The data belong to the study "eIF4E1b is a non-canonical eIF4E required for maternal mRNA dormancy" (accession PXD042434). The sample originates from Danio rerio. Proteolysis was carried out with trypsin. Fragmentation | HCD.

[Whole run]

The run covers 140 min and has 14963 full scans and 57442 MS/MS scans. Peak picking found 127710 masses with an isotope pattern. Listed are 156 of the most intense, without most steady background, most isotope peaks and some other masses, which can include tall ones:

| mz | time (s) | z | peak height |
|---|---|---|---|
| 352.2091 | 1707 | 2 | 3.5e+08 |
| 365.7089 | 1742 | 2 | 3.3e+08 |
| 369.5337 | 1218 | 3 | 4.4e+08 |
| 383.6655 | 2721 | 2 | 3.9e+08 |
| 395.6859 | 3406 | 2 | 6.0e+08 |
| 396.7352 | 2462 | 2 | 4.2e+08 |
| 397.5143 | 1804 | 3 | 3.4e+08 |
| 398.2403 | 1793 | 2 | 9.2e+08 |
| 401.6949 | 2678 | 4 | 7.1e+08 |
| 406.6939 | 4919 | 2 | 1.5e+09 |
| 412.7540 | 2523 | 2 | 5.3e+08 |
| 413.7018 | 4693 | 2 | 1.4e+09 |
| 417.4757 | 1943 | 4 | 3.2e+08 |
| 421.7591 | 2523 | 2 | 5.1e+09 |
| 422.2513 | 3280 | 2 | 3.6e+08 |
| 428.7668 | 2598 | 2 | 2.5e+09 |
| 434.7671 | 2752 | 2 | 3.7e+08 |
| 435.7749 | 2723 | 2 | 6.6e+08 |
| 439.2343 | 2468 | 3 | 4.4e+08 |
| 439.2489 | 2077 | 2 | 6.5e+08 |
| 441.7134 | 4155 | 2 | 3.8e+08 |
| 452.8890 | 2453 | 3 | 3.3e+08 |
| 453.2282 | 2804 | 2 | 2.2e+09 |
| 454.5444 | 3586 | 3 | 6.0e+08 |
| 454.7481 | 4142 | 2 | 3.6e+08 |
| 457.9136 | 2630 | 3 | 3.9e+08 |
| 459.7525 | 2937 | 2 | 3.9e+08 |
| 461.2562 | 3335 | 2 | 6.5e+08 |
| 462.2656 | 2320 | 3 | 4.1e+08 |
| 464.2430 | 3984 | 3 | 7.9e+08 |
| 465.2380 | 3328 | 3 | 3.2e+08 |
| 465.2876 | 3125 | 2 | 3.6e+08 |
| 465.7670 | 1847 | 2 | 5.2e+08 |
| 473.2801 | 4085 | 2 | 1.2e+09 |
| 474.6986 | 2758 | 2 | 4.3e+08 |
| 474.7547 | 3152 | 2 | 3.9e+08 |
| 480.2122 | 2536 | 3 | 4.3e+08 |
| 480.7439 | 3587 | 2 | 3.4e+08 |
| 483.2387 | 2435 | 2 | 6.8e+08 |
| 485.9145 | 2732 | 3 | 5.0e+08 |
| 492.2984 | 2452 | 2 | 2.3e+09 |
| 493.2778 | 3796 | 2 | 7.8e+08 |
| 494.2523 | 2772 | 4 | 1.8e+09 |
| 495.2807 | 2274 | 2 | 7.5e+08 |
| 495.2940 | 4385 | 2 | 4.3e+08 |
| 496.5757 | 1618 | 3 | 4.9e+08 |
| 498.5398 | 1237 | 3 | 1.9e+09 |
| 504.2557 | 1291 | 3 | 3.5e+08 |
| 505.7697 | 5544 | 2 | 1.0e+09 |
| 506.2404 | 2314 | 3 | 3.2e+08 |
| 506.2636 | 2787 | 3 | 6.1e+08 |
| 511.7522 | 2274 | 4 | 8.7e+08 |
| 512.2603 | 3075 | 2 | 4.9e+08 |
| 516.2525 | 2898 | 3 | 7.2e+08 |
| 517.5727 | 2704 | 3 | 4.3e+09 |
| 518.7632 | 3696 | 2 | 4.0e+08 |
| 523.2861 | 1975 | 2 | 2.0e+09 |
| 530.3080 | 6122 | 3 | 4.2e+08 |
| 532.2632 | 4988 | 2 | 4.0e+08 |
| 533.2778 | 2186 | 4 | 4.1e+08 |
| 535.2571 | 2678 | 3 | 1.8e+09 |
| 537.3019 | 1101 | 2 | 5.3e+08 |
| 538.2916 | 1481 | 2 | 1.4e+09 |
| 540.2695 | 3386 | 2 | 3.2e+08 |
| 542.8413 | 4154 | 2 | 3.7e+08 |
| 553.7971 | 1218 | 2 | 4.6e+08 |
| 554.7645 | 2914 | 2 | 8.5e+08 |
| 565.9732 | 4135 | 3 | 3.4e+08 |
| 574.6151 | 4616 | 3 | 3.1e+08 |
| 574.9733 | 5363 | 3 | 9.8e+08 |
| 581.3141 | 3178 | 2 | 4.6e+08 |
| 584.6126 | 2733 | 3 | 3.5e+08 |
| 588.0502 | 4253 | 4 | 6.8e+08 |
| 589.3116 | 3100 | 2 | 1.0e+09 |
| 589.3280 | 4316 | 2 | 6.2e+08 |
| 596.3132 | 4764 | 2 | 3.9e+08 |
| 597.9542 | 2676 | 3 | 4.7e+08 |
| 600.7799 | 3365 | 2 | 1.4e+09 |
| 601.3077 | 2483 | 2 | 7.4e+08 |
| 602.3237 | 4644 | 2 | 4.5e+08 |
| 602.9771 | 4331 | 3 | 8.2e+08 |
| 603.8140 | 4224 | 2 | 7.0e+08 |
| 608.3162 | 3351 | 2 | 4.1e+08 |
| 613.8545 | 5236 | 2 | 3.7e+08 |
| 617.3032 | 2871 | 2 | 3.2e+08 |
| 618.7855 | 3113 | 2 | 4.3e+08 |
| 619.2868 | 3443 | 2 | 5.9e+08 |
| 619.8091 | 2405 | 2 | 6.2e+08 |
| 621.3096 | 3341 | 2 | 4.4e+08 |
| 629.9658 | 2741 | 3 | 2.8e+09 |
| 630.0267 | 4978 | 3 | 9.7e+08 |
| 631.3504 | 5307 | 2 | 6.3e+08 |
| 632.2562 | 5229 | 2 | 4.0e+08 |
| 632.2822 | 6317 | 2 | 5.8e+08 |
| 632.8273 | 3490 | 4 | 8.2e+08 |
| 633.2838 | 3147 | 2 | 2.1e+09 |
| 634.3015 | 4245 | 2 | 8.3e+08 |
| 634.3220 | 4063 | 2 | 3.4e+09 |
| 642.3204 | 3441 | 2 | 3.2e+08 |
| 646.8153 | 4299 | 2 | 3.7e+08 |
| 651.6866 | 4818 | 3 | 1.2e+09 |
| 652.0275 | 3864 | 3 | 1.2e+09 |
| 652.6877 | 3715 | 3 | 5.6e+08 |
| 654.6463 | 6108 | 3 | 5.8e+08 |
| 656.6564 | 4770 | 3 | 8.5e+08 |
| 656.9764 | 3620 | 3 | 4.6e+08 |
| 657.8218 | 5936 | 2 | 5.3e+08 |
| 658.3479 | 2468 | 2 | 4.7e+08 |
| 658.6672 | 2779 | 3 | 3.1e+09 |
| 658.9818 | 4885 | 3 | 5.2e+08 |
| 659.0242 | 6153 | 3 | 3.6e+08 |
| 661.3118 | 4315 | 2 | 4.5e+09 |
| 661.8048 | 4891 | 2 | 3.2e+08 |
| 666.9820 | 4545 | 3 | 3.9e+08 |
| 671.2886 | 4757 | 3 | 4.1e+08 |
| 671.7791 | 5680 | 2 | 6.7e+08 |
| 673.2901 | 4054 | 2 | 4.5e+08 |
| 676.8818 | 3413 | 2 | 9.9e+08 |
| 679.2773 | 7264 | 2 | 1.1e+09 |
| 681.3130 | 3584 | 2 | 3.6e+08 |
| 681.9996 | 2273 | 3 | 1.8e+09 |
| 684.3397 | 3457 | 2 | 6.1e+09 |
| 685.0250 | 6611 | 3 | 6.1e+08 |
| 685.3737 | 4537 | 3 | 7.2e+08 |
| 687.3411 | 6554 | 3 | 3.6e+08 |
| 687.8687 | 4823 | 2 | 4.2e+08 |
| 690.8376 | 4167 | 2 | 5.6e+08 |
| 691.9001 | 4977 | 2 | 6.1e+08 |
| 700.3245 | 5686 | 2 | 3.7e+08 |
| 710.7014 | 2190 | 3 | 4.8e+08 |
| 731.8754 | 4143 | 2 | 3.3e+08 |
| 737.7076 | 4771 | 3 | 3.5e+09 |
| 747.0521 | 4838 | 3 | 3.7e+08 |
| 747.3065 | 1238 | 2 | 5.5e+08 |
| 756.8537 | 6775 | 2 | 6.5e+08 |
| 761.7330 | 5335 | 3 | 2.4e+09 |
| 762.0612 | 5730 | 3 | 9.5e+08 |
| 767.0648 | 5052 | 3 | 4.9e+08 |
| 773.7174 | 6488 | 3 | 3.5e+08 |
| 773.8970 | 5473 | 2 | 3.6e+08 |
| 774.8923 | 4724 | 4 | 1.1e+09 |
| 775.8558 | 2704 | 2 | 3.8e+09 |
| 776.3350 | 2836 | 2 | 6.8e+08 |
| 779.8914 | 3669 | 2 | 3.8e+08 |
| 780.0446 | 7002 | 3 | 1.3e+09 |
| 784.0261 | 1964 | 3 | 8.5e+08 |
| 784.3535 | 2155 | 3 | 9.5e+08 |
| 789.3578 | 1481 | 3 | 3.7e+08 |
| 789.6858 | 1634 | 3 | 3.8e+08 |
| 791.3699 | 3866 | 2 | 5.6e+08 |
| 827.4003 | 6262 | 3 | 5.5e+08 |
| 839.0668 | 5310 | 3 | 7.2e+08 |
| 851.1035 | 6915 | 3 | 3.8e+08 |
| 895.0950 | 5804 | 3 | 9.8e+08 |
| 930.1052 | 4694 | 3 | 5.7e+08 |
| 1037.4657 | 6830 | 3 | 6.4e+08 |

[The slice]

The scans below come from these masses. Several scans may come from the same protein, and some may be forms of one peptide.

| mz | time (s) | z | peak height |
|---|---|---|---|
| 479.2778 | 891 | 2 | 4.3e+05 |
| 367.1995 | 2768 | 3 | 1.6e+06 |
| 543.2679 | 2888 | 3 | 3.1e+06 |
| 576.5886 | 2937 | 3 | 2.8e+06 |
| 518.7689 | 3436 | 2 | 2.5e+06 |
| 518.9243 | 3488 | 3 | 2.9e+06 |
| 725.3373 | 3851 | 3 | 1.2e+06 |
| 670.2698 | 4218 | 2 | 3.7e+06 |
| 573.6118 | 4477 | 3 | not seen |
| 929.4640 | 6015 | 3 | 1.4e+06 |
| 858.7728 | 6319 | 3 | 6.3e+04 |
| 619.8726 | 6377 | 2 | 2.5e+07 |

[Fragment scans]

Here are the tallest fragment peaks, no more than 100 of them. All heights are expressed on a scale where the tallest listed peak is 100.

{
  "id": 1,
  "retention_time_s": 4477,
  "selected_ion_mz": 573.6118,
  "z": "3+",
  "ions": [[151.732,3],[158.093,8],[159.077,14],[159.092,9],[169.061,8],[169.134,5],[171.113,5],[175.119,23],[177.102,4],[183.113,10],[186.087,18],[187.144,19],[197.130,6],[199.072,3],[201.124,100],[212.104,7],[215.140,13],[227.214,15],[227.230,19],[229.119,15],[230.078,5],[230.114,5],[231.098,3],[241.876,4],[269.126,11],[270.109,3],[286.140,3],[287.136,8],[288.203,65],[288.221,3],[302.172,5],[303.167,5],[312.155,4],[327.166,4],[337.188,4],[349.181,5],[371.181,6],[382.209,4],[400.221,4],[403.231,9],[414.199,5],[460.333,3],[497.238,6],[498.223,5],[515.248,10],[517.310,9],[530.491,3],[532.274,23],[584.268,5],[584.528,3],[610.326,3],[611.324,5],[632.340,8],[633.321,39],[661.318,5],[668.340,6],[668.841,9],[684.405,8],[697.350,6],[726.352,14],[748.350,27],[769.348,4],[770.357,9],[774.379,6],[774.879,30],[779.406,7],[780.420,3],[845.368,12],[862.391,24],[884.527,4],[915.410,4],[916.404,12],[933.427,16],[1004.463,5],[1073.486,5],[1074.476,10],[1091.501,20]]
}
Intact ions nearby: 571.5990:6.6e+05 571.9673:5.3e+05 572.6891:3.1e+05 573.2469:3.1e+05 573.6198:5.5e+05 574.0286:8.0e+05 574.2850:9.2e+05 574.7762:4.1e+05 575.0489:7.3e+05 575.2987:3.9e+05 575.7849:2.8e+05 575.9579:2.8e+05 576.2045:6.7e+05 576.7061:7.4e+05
Peak annotations: 175.12 -> y1 +R | 288.20 -> y2 +L | 403.23 -> y3 +D | 532.27 -> y4 +E | 633.32 -> y5 +T | 748.35 -> y6 +D | 862.39 -> y7 +N | 933.43 -> y8 +A | 1004.46 -> y9 +A | 1091.50 -> y10 +S | 229.12 -> b2 +DL | 286.14 -> b3 +G | 414.20 -> b4 +Q | 515.25 -> b5 +T | 158.09 -> y1-NH3 | 845.37 -> y7-NH3 | 915.41 -> y8-H2O | 916.40 -> y8-NH3 | 1073.49 -> y10-H2O | 1074.48 -> y10-NH3 | 497.24 -> b5-H2O | 498.22 -> b5-NH3 | 610.33 -> b6-H2O | 697.35 -> b7-H2O | 201.12 -> a2 | 159.08 -> internal SA | 171.11 -> internal LG | 186.09 -> internal GQ | 187.14 -> internal TI-CO | 197.13 -> internal TI-H2O | 212.10 -> internal QT-H2O | 215.14 -> internal TI | 230.08 -> internal ND | 230.11 -> internal QT | 231.10 -> internal TE | 269.13 -> internal GQT-H2O | 287.14 -> internal GQT | 302.17 -> internal TIS | 400.22 -> internal LGQT
Ranking:
* DLGQTISAANDTEDLR 99%
Source protein: Protein kinase C and casein kinase substrate in neurons protein 3 isoform X1 (pacsin3, A0AC58FY42)

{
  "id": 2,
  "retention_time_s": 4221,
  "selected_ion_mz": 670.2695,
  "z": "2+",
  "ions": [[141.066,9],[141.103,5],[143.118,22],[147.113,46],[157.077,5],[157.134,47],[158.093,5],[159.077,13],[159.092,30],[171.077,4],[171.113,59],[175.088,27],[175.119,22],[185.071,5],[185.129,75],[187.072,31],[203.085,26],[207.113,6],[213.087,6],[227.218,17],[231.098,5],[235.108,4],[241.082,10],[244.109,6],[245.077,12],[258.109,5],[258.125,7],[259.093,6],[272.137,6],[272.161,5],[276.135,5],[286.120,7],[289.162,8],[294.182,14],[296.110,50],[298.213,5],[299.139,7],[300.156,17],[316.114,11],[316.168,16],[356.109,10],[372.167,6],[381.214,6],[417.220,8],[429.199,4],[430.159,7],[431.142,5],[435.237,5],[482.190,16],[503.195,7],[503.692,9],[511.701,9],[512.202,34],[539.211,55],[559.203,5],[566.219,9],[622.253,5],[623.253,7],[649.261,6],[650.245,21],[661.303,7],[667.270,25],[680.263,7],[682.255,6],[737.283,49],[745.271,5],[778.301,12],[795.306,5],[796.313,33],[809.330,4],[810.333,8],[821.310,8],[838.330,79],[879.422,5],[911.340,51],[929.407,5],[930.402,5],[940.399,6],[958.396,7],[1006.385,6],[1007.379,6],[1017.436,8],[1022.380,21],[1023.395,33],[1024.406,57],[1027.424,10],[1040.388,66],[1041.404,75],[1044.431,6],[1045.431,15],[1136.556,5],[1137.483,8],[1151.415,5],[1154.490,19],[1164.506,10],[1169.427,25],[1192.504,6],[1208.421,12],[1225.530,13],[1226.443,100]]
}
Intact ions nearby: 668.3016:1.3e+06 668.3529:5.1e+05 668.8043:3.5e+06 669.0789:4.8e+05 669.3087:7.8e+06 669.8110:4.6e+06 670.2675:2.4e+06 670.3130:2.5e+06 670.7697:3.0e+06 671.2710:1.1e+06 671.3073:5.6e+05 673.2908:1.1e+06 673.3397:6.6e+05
Peak annotations: 147.11 -> y1 +K | 296.11 -> y2 +C[+45.9877] | 482.19 -> y3 +W | 539.21 -> y4 +G | 667.27 -> y5 +Q | 796.31 -> y6 +E | 911.34 -> y7 +D | 1040.39 -> y8 +E | 1169.43 -> y9 +E | 1226.44 -> y10 +G | 171.11 -> b2 +LG | 300.16 -> b3 +E | 429.20 -> b4 +E | 1044.43 -> b9 | 650.25 -> y5-NH3 | 778.30 -> y6-H2O | 1022.38 -> y8-H2O | 1151.42 -> y9-H2O | 143.12 -> a2 | 272.16 -> a3 | 316.11 -> internal GEE | 372.17 -> internal QGW | 430.16 -> internal DEQG | 431.14 -> internal GEED | 159.09 -> Imm-W
Ranking:
* LGEEDEQGWC[+45.9877]K 90%
Source protein: Protein kinase C and casein kinase substrate in neurons protein 3 isoform X1 (pacsin3, A0AC58FY42)

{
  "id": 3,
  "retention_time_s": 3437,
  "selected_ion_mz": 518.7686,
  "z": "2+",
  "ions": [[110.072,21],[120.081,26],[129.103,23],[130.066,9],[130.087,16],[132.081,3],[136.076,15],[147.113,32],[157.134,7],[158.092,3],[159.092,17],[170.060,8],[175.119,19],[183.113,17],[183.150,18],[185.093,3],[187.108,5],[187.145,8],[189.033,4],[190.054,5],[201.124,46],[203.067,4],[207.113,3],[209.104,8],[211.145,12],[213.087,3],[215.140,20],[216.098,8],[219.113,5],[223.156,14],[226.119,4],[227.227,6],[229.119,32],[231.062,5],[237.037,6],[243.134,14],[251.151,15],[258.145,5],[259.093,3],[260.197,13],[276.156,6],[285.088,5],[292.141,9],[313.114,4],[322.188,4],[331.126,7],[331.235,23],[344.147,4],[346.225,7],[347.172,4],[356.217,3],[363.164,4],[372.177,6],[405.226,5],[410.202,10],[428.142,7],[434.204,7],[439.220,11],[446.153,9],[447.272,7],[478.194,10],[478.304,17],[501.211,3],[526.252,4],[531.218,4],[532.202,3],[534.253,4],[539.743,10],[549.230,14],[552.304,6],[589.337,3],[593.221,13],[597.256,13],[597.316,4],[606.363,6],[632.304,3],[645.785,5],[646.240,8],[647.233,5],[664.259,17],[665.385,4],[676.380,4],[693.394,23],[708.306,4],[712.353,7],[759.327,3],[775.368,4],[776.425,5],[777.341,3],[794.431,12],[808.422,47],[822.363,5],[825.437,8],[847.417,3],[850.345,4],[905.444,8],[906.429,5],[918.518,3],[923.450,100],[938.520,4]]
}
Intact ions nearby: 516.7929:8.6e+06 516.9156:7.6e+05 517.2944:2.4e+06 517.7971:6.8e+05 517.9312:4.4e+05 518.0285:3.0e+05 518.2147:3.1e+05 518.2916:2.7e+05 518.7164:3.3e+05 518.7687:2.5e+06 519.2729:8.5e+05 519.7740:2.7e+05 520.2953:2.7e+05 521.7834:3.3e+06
Peak annotations: 147.11 -> y1 +K | 260.20 -> y2 +I | 331.24 -> y3 +A | 478.30 -> y4 +F | 606.36 -> y5 +Q | 693.39 -> y6 +S | 808.42 -> y7 +D | 923.45 -> y8 +D | 229.12 -> b2 +ID | 344.15 -> b3 +D | 777.34 -> b7 | 129.10 -> y1-H2O | 130.09 -> y1-NH3 | 589.34 -> y5-NH3 | 905.44 -> y8-H2O | 906.43 -> y8-NH3 | 759.33 -> b7-H2O | 201.12 -> a2 | 313.11 -> internal DSQ-H2O | 331.13 -> internal DSQ | 347.17 -> internal QFA | 434.20 -> internal SQFA | 446.15 -> internal DDSQ | 478.19 -> internal DSQF | 120.08 -> Imm-F
Ranking:
* IDDSQFAIK 99%
Source protein: Protein GOLM2 (golm2, E7FBP9)

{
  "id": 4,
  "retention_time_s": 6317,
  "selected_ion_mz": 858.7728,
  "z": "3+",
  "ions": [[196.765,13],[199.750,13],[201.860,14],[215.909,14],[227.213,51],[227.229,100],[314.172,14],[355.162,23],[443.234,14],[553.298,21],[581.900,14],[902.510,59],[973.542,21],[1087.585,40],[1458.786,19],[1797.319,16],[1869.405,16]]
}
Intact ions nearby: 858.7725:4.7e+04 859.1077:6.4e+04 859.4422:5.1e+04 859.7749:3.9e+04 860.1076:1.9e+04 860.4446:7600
Peak annotations: 902.51 -> y8 | 973.54 -> y9 +A | 1087.59 -> y10 +N | 314.17 -> b3 +VVD | 553.30 -> b6-H2O | 443.23 -> internal PTIM
Ranking:
* VVDASVMPSMVSGNLNAPTIMIAEK 60%
* something unlisted 40%
Source protein: Choline dehydrogenase (chdh, E7EY13), if the peptide is right

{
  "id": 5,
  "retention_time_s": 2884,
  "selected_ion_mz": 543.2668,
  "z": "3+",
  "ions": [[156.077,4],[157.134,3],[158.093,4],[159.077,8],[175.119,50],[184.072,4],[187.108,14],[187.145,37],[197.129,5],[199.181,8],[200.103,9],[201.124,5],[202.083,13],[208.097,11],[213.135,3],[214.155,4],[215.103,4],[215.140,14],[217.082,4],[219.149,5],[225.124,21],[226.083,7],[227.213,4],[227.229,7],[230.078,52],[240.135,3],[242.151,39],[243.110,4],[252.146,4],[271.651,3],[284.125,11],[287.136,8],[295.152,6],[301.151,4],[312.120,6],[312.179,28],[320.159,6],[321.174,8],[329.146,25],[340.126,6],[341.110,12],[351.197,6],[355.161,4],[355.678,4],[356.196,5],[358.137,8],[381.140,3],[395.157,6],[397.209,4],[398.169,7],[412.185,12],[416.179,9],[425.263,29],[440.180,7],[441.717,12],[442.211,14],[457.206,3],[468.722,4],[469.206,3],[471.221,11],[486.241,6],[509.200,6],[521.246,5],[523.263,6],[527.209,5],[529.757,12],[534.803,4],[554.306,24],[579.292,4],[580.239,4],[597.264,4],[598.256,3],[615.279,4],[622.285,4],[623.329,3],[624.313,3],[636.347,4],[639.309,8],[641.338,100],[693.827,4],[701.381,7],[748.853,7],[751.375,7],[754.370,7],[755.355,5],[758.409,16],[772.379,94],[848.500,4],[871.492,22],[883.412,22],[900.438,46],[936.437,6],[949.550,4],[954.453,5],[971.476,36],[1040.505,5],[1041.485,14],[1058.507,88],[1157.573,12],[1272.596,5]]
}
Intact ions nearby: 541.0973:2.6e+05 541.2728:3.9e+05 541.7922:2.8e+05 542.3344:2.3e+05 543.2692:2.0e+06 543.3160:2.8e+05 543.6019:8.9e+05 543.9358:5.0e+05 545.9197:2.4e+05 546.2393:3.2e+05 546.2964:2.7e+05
Peak annotations: 175.12 -> y1 +R | 312.18 -> y2 +H | 425.26 -> y3 +I | 213.14 -> y3^2+ | 554.31 -> y4 +E | 641.34 -> y5 +S | 321.17 -> y5^2+ | 772.38 -> y6 +M | 900.44 -> y7 +Q | 971.48 -> y8 +A | 486.24 -> y8^2+ | 1058.51 -> y9 +S | 529.76 -> y9^2+ | 1157.57 -> y10 +V | 579.29 -> y10^2+ | 1272.60 -> y11 +D | 693.83 -> y12^2+ +N | 242.15 -> b2 +LQ | 356.20 -> b3 +N | 471.22 -> b4 +D | 158.09 -> y1-NH3 | 295.15 -> y2-NH3 | 623.33 -> y5-H2O | 624.31 -> y5-NH3 | 754.37 -> y6-H2O | 755.36 -> y6-NH3 | 883.41 -> y7-NH3 | 441.72 -> y7-H2O^2+ | 442.21 -> y7-NH3^2+ | 954.45 -> y8-NH3 | 1040.51 -> y9-H2O | 1041.49 -> y9-NH3 | 521.25 -> y9-NH3^2+ | 748.85 -> y13-H2O^2+ | 225.12 -> b2-NH3 | 639.31 -> b6-H2O | 214.16 -> a2 | 159.08 -> internal SA | 187.11 -> internal VS | 200.10 -> internal AQ | 202.08 -> internal ND-CO | 215.10 -> internal DV | 217.08 -> internal SE | 230.08 -> internal ND | 243.11 -> internal QN | 287.14 -> internal SAQ | 329.15 -> internal NDV | 358.14 -> internal QND | 416.18 -> internal NDVS | 457.21 -> internal QNDV
Ranking:
* LQNDVSAQMSEIHR 99%
Source protein: Protein GOLM2 (golm2, E7FBP9)

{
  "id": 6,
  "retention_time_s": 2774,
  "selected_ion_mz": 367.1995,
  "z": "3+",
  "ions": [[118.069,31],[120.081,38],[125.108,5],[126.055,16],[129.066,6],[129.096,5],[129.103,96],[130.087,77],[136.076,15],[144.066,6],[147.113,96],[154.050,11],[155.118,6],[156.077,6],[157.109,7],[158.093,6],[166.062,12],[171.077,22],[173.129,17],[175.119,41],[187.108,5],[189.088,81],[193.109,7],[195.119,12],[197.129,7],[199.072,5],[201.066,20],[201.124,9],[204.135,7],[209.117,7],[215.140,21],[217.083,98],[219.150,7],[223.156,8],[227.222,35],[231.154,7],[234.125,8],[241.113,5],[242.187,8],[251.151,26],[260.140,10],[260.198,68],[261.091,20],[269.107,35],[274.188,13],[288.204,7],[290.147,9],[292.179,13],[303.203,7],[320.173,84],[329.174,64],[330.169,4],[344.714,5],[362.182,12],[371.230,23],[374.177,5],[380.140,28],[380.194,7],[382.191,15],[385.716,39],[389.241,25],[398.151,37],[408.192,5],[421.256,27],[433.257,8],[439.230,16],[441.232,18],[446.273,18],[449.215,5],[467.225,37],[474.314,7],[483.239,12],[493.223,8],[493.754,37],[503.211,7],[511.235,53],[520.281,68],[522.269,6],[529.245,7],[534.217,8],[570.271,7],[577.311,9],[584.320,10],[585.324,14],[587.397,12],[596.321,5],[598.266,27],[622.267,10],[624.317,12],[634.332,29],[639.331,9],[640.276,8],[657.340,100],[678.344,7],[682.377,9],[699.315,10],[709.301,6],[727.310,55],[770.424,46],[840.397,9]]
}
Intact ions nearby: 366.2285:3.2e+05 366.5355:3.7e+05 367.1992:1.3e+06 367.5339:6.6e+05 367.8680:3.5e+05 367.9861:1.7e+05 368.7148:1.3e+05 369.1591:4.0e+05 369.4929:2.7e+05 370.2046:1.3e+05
Peak annotations: 147.11 -> y1 +K | 260.20 -> y2 +L | 389.24 -> y3 +E | 520.28 -> y4 +M | 657.34 -> y5 +H | 329.17 -> y5^2+ | 770.42 -> y6 +I | 385.72 -> y6^2+ | 493.75 -> y8^2+ +SE | 201.12 -> b2 +LS | 330.17 -> b3 +E | 840.40 -> b7 | 129.10 -> y1-H2O | 130.09 -> y1-NH3 | 242.19 -> y2-H2O | 371.23 -> y3-H2O | 639.33 -> y5-H2O | 320.17 -> y5-H2O^2+ | 441.23 -> y7-H2O^2+ | 173.13 -> a2 | 362.18 -> internal EIH-H2O | 374.18 -> internal MEL | 380.14 -> internal HME-H2O | 380.19 -> internal EIH | 382.19 -> internal IHM | 398.15 -> internal HME | 467.23 -> internal SEIH | 511.24 -> internal EIHM
Ranking:
* LSEIHMELK 99%
Source protein: Protein kinase C and casein kinase substrate in neurons protein 3 isoform X1 (pacsin3, A0AC58FY42)

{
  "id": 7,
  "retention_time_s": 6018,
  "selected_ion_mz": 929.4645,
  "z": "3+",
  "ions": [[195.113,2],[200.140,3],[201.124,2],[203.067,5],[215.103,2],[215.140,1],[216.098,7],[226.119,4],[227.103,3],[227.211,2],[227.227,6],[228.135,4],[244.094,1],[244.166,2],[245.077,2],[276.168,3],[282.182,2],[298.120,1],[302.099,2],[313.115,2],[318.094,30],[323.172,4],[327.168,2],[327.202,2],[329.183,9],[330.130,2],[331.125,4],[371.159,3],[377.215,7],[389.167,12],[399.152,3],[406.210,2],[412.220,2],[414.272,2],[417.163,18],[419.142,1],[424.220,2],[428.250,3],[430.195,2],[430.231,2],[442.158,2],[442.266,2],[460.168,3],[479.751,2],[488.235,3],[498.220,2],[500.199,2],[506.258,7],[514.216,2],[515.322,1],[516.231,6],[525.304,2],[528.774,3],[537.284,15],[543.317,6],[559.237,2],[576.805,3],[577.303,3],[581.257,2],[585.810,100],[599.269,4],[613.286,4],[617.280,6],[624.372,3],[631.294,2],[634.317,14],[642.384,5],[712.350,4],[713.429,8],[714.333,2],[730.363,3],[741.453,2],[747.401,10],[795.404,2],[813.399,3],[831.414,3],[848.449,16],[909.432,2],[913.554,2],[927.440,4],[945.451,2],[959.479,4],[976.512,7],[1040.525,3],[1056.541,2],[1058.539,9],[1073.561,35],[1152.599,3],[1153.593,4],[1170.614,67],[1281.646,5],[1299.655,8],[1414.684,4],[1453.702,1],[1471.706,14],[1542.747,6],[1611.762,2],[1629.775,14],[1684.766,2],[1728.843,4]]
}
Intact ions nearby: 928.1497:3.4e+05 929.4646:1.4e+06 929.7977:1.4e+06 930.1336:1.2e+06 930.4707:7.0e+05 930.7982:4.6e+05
Peak annotations: 276.17 -> y2 +TR | 377.22 -> y3 +T | 506.26 -> y4 +E | 634.32 -> y5 +Q | 747.40 -> y6 +L | 848.45 -> y7 +T | 976.51 -> y8 +Q | 1073.56 -> y9 +P | 537.28 -> y9^2+ | 1170.61 -> y10 +P | 585.81 -> y10^2+ | 1299.66 -> y11 +E | 1414.68 -> y12 +D | 1471.71 -> y13 +G | 1542.75 -> y14 +A | 1629.78 -> y15 +S | 1728.84 -> y16 +V | 203.07 -> b2 +SD | 318.09 -> b3 +D | 417.16 -> b4 +V | 516.23 -> b5 +V | 617.28 -> b6 +T | 730.36 -> b7 +L | 831.41 -> b8 +T | 945.45 -> b9 +N | 1058.54 -> b10 +I | 959.48 -> y8-NH3 | 479.75 -> y8-H2O^2+ | 1056.54 -> y9-NH3 | 528.77 -> y9-NH3^2+ | 1152.60 -> y10-H2O | 1153.59 -> y10-NH3 | 576.81 -> y10-H2O^2+ | 577.30 -> y10-NH3^2+ | 1281.65 -> y11-H2O | 1453.70 -> y13-H2O | 1611.76 -> y15-H2O | 399.15 -> b4-H2O | 498.22 -> b5-H2O | 599.27 -> b6-H2O | 712.35 -> b7-H2O | 813.40 -> b8-H2O | 927.44 -> b9-H2O | 1040.53 -> b10-H2O | 389.17 -> a4 | 488.24 -> a5 | 195.11 -> internal PP | 200.14 -> internal NI-CO | 201.12 -> internal VT | 215.10 -> internal DV | 215.14 -> internal TL | 216.10 -> internal TN | 226.12 -> internal PQ | 227.10 -> internal EP | 228.14 -> internal NI | 244.09 -> internal AGD | 245.08 -> internal DE | 302.10 -> internal GDE | 323.17 -> internal PPQ | 327.17 -> internal PQT | 327.20 -> internal NIV | 329.18 -> internal LTN | 330.13 -> internal DDV | 331.13 -> internal SAGD | 424.22 -> internal PPQT | 428.25 -> internal TNIV | 430.23 -> internal TLTN | 442.27 -> internal LTNI
Ranking:
* SDDVVTLTNIVSAGDEPPQTLQETTR 99%
Source protein: Protein kinase C and casein kinase substrate in neurons protein 3 isoform X1 (pacsin3, A0AC58FY42)

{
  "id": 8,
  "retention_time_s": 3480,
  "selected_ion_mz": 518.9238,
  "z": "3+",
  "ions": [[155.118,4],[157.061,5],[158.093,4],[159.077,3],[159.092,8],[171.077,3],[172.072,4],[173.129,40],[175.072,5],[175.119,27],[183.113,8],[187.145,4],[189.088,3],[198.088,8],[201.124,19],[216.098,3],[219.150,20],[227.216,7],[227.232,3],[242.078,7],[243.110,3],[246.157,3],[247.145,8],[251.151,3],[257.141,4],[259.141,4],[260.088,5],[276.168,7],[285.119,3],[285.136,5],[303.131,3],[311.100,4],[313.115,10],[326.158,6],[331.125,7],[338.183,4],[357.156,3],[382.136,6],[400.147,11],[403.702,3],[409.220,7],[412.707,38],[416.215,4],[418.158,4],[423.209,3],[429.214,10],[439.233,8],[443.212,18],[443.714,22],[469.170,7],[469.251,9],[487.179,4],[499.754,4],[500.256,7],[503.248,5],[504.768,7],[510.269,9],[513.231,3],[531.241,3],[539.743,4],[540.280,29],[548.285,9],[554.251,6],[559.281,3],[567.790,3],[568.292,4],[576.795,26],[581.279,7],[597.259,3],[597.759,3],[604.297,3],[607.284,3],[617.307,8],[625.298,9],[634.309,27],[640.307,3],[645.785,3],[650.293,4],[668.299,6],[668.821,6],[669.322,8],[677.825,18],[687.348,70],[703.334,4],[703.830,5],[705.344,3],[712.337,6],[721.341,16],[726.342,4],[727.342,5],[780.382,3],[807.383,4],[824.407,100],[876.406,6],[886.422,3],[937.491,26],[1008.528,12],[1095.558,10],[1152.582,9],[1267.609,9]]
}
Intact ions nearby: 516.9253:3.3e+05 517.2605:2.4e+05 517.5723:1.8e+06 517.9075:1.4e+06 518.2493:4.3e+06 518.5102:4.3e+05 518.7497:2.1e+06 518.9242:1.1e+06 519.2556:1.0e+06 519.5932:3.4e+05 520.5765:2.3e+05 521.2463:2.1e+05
Peak annotations: 175.12 -> y1 +R | 276.17 -> y2 +T | 439.23 -> y3 +Y | 540.28 -> y4 +T | 687.35 -> y5 +F | 824.41 -> y6 +H | 412.71 -> y6^2+ | 937.49 -> y7 +I | 469.25 -> y7^2+ | 1008.53 -> y8 +A | 504.77 -> y8^2+ | 1095.56 -> y9 +S | 548.29 -> y9^2+ | 1152.58 -> y10 +G | 576.80 -> y10^2+ | 1267.61 -> y11 +N[+0.9840] | 634.31 -> y11^2+ | 423.21 -> y11^3+ | 677.83 -> y12^2+ +S | 721.34 -> y13^2+ +S | 201.12 -> b2 +IS | 640.31 -> b12^2+ | 158.09 -> y1-NH3 | 259.14 -> y2-NH3 | 807.38 -> y6-NH3 | 403.70 -> y6-H2O^2+ | 567.79 -> y10-H2O^2+ | 625.30 -> y11-H2O^2+ | 668.82 -> y12-H2O^2+ | 712.34 -> y13-H2O^2+ | 183.11 -> b2-H2O | 173.13 -> a2 | 157.06 -> internal SS-H2O | 159.08 -> internal SA | 175.07 -> internal SS | 198.09 -> internal GSA-H2O | 216.10 -> internal GSA | 242.08 -> internal SN[+0.9840]G-H2O | 251.15 -> internal IH | 257.14 -> internal HF-CO | 260.09 -> internal SN[+0.9840]G | 285.14 -> internal HF | 331.13 -> internal N[+0.9840]GSA | 409.22 -> internal SAIH | 568.29 -> y10-H2O^2+ isotope | 669.32 -> y12-H2O^2+ isotope
Ranking:
* ISSN[+0.9840]GSAIHFTYTR 99%
Source protein: Heterogeneous nuclear ribonucleoprotein H1,-like (hnrnph1l, F1QFJ8)

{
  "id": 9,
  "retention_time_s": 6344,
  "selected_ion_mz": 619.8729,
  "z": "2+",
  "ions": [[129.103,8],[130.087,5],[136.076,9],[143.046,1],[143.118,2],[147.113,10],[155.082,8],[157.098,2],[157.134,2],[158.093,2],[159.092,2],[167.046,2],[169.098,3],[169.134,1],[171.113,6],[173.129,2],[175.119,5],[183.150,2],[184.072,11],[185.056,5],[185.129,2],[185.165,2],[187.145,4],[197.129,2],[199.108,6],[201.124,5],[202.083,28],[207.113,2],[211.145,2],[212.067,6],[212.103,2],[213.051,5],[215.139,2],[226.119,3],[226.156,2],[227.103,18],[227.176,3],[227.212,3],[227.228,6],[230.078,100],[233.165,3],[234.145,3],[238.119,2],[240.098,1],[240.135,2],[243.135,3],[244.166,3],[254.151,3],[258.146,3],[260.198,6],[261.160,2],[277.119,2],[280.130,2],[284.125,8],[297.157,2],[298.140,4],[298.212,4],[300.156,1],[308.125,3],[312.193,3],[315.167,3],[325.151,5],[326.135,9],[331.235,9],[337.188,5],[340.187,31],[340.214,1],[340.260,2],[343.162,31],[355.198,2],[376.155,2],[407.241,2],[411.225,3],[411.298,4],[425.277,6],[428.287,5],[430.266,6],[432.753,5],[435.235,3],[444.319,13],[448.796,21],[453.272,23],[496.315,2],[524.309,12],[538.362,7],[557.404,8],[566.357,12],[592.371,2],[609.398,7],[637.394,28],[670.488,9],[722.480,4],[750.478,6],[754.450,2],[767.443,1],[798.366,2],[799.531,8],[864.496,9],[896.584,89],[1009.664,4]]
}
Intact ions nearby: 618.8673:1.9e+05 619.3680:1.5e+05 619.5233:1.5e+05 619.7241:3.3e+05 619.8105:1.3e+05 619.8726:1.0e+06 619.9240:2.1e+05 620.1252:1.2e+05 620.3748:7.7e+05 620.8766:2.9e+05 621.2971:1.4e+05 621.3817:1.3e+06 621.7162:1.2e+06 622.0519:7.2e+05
Peak annotations: 147.11 -> y1 +K | 260.20 -> y2 +L | 331.24 -> y3 +A | 444.32 -> y4 +L | 557.40 -> y5 +L | 670.49 -> y6 +I | 799.53 -> y7 +E | 896.58 -> y8 +P | 448.80 -> y8^2+ | 1009.66 -> y9 +I | 230.08 -> b2 +ND | 343.16 -> b3 +I | 129.10 -> y1-H2O | 130.09 -> y1-NH3 | 212.07 -> b2-H2O | 213.05 -> b2-NH3 | 325.15 -> b3-H2O | 326.14 -> b3-NH3 | 202.08 -> a2 | 315.17 -> a3 | 157.13 -> internal LA-CO | 183.15 -> internal IP-CO | 185.13 -> internal LA | 199.11 -> internal PE-CO | 211.15 -> internal IP | 215.14 -> internal EI-CO | 227.10 -> internal PE | 227.18 -> internal IL | 243.14 -> internal EI | 298.21 -> internal LLA | 340.19 -> internal IPE | 340.26 -> internal ILL | 411.30 -> internal ILLA | 453.27 -> internal IPEI | 566.36 -> internal PEILL | 637.39 -> internal PEILLA
Ranking:
* NDIPEILLALK 75%
* something unlisted 25%

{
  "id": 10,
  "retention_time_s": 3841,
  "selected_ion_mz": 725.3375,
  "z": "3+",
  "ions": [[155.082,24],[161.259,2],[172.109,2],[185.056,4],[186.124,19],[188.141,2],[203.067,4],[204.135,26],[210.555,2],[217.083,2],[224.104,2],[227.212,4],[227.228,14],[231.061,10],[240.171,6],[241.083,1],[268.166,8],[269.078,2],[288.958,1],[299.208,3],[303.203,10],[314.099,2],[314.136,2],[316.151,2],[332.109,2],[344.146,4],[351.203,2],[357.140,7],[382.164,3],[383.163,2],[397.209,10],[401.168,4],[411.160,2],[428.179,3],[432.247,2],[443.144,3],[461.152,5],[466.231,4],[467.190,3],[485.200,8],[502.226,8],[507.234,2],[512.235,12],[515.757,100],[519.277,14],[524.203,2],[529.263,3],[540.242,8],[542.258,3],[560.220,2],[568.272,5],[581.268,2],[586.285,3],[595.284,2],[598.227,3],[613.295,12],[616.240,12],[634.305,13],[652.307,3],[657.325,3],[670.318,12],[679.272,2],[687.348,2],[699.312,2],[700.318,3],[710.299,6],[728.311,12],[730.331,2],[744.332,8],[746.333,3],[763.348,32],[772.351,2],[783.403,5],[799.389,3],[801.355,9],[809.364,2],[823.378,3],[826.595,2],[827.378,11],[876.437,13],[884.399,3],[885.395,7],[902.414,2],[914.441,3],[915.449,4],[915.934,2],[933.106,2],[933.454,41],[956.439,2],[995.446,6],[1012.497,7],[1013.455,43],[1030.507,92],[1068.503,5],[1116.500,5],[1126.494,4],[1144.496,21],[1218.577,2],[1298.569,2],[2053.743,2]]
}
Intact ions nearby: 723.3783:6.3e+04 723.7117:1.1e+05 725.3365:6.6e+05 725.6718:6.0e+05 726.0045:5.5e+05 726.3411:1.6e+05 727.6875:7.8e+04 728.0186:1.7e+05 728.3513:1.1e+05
Peak annotations: 204.14 -> y2 +GK | 303.20 -> y3 +V | 432.25 -> y4 +E | 519.28 -> y5 +S | 634.31 -> y6 +D | 763.35 -> y7 +E | 876.44 -> y8 +I | 933.45 -> y9 +G | 1030.51 -> y10 +P | 515.76 -> y10^2+ | 1218.58 -> y12 +GM | 746.33 -> y15^2+ +SDA | 823.38 -> y17^2+ +PG | 915.93 -> y19^2+ +GK | 231.06 -> b2 +DD | 344.15 -> b3 +L | 401.17 -> b4 +G | 529.26 -> b5 +K | 885.40 -> b9 | 956.44 -> b10 +A | 1013.46 -> b11 +G | 507.23 -> b11^2+ | 1144.50 -> b12 +M | 1298.57 -> b14 +PG | 186.12 -> y2-H2O | 915.45 -> y9-H2O | 1012.50 -> y10-H2O | 512.24 -> b5-NH3 | 995.45 -> b11-H2O | 1126.49 -> b12-H2O | 203.07 -> a2 | 316.15 -> a3 | 1116.50 -> a12 | 155.08 -> internal PG | 217.08 -> internal SE | 268.17 -> internal PGI | 299.21 -> internal LGK | 314.10 -> internal EDS-H2O | 332.11 -> internal EDS | 357.14 -> internal PGSD | 397.21 -> internal PGIE | 428.18 -> internal PGSDA | 461.15 -> internal EDSE | 485.20 -> internal PGSDAG
Ranking:
* DDLGKPGSDAGMPGIEDSEVGK 98%
Source protein: Protein GOLM2 (golm2, E7FBP9)

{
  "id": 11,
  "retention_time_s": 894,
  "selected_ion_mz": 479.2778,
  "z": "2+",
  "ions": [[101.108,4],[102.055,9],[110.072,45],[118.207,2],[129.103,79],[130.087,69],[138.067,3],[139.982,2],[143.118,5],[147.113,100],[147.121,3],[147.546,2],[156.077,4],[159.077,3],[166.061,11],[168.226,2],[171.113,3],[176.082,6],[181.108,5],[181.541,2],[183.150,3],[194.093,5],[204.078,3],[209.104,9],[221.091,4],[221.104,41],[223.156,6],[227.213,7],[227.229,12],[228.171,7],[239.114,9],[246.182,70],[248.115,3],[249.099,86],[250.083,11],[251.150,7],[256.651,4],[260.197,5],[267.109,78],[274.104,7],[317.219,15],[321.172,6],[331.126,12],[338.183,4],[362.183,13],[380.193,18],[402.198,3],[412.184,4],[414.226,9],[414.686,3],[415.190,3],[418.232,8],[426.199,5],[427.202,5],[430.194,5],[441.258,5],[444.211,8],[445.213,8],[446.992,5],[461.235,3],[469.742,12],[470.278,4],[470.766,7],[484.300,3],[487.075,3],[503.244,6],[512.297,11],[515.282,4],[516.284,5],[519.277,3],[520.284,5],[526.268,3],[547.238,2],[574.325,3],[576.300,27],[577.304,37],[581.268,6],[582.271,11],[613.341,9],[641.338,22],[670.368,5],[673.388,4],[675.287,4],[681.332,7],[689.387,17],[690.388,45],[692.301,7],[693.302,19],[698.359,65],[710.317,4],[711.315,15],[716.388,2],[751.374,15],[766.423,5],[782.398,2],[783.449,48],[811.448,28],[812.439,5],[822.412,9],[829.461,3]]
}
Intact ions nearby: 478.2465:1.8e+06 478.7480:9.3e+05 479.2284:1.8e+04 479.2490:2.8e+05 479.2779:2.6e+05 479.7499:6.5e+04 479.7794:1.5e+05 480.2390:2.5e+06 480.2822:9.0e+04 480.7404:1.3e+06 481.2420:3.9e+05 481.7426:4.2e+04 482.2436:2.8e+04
Peak annotations: 147.11 -> y1 +K | 260.20 -> y2 +L | 317.22 -> y3 +G | 574.33 -> y6 +GAE | 673.39 -> y7 +V | 441.26 -> b4 | 512.30 -> b5 +A | 256.65 -> b5^2+ | 641.34 -> b6 +E | 321.17 -> b6^2+ | 698.36 -> b7 +G | 811.45 -> b8 +L | 129.10 -> y1-H2O | 130.09 -> y1-NH3 | 681.33 -> b7-NH3 | 484.30 -> a5 | 613.34 -> a6 | 670.37 -> a7 | 783.45 -> a8 | 470.28 -> precursor-H2O^2+ | 470.77 -> precursor-NH3^2+ | 101.11 -> Imm-K | 102.06 -> Imm-E
Ranking:
* RQVGAEGLK 90%
Source protein: Protein GOLM2 (golm2, E7FBP9)

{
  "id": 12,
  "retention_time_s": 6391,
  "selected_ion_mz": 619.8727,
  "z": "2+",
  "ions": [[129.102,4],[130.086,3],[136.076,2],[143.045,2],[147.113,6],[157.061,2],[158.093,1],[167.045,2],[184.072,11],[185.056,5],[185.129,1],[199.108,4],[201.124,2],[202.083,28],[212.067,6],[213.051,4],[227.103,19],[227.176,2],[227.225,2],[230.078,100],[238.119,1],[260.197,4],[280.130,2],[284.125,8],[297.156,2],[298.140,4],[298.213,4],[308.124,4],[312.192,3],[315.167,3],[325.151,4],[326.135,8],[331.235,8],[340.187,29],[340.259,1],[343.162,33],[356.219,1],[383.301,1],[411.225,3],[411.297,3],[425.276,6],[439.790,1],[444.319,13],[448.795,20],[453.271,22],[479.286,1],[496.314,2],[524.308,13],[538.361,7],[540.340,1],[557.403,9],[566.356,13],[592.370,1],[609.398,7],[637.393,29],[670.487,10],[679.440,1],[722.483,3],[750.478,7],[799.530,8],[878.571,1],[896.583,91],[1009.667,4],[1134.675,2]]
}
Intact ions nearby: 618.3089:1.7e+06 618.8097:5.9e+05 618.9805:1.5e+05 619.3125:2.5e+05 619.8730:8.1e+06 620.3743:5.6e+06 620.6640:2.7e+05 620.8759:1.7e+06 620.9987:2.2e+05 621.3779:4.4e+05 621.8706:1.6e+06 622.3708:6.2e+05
Peak annotations: 147.11 -> y1 +K | 260.20 -> y2 +L | 331.24 -> y3 +A | 444.32 -> y4 +L | 557.40 -> y5 +L | 670.49 -> y6 +I | 799.53 -> y7 +E | 896.58 -> y8 +P | 448.80 -> y8^2+ | 1009.67 -> y9 +I | 230.08 -> b2 +ND | 343.16 -> b3 +I | 129.10 -> y1-H2O | 130.09 -> y1-NH3 | 878.57 -> y8-H2O | 439.79 -> y8-H2O^2+ | 212.07 -> b2-H2O | 213.05 -> b2-NH3 | 325.15 -> b3-H2O | 326.14 -> b3-NH3 | 202.08 -> a2 | 315.17 -> a3 | 185.13 -> internal LA | 199.11 -> internal PE-CO | 227.10 -> internal PE | 227.18 -> internal IL | 298.21 -> internal LLA | 340.19 -> internal IPE | 340.26 -> internal ILL | 356.22 -> internal EIL | 411.30 -> internal ILLA | 453.27 -> internal IPEI | 566.36 -> internal PEILL | 637.39 -> internal PEILLA
Ranking:
* NDIPEILLALK 75%
* something unlisted 25%

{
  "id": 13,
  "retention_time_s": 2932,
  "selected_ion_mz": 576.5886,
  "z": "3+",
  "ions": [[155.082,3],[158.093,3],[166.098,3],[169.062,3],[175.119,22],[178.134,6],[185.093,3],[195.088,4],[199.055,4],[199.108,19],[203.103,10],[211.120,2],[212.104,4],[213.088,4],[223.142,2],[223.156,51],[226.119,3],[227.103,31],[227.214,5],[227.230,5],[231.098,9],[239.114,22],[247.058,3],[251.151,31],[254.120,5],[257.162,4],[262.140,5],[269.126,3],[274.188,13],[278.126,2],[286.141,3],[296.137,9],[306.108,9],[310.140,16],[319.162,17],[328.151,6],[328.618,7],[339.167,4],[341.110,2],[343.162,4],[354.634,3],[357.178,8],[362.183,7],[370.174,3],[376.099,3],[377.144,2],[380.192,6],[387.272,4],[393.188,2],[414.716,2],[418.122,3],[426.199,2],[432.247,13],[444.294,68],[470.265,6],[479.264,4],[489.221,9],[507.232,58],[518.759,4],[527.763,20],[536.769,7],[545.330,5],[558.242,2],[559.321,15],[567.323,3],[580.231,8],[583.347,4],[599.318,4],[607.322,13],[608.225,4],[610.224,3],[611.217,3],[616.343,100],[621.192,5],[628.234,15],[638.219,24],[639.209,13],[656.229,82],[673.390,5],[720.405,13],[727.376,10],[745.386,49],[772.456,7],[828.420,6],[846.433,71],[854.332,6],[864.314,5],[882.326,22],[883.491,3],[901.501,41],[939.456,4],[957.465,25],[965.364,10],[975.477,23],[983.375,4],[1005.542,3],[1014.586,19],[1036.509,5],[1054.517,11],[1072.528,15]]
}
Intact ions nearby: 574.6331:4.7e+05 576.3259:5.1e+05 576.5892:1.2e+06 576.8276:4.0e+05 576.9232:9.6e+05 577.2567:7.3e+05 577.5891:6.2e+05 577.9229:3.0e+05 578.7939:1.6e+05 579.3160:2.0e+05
Peak annotations: 175.12 -> y1 +R | 274.19 -> y2 +V | 387.27 -> y3 +L | 444.29 -> y4 +G | 559.32 -> y5 +D | 616.34 -> y6 +G | 745.39 -> y7 +E | 846.43 -> y8 +T | 975.48 -> y9 +E | 1072.53 -> y10 +P | 536.77 -> y10^2+ | 239.11 -> b2 +HT | 296.14 -> b3 +G | 393.19 -> b4 +P | 507.23 -> b5 +N | 254.12 -> b5^2+ | 656.23 -> b6 +C[+45.9877] | 328.62 -> b6^2+ | 377.14 -> b7^2+ +P | 882.33 -> b8 +E | 983.38 -> b9 +T | 158.09 -> y1-NH3 | 257.16 -> y2-NH3 | 599.32 -> y6-NH3 | 727.38 -> y7-H2O | 828.42 -> y8-H2O | 414.72 -> y8-H2O^2+ | 957.47 -> y9-H2O | 1054.52 -> y10-H2O | 527.76 -> y10-H2O^2+ | 278.13 -> b3-H2O | 489.22 -> b5-H2O | 638.22 -> b6-H2O | 639.21 -> b6-NH3 | 864.31 -> b8-H2O | 965.36 -> b9-H2O | 211.12 -> a2 | 628.23 -> a6 | 854.33 -> a8 | 155.08 -> internal GP | 199.11 -> internal PE-CO | 203.10 -> internal ET-CO | 212.10 -> internal PN | 213.09 -> internal ET-H2O | 227.10 -> internal PE | 231.10 -> internal ET | 247.06 -> internal C[+45.9877]P | 269.13 -> internal GPN | 286.14 -> internal DGL | 310.14 -> internal PET-H2O | 328.15 -> internal PET | 343.16 -> internal GDGL | 370.17 -> internal TGPN | 376.10 -> internal C[+45.9877]PE | 418.12 -> internal GPNC[+45.9877]
Ranking:
* HTGPNC[+45.9877]PETEGDGLVR 90%
Source protein: Heterogeneous nuclear ribonucleoprotein H1,-like (hnrnph1l, F1QFJ8)
Probably mixed in: HIEVQILGDK (2+, m/z 576.33): 251.15 -> b2 | 262.14 -> y2 | 319.16 -> y3 | 380.19 -> b3 | 432.25 -> y4 | 479.26 -> b4 | 545.33 -> y5 | 607.32 -> b5 | 673.39 -> y6 | 720.41 -> b6 | 772.46 -> y7 | 901.50 -> y8 | 1005.54 -> b9 | 1014.59 -> y9

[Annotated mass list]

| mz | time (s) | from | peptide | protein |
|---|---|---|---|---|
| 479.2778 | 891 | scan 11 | RQVGAEGLK | golm2 |
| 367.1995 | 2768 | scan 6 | LSEIHMELK | pacsin3 |
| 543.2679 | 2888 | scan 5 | LQNDVSAQMSEIHR | golm2 |
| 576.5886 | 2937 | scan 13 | HTGPNC[+45.9877]PETEGDGLVR | hnrnph1l |
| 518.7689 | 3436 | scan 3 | IDDSQFAIK | golm2 |
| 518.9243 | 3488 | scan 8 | ISSN[+0.9840]GSAIHFTYTR | hnrnph1l |
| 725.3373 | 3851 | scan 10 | DDLGKPGSDAGMPGIEDSEVGK | golm2 |
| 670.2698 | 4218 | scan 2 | LGEEDEQGWC[+45.9877]K | pacsin3 |
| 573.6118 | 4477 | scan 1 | DLGQTISAANDTEDLR | pacsin3 |
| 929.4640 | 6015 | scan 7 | SDDVVTLTNIVSAGDEPPQTLQETTR | pacsin3 |
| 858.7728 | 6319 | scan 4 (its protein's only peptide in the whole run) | VVDASVMPSMVSGNLNAPTIMIAEK (uncertain) | chdh, if the peptide is right (rests on one peptide) |
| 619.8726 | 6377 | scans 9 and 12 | NDIPEILLALK (uncertain) | - |

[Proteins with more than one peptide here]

- Scans 1, 2, 6 and 7: 4 peptides of Protein kinase C and casein kinase substrate in neurons protein 3 isoform X1 (pacsin3, A0AC58FY42). These scans cover residues 91-99, 267-282, 319-344 and 404-414 of its 435 residues.
- Scans 3, 5, 10 and 11: 4 peptides of Protein GOLM2 (golm2, E7FBP9). These scans cover residues 112-125, 241-271 and 368-376 of its 495 residues.
- Scans 8 and 13: 2 peptides of Heterogeneous nuclear ribonucleoprotein H1,-like (hnrnph1l, F1QFJ8). These scans cover residues 32-45 and 95-110 of its 407 residues.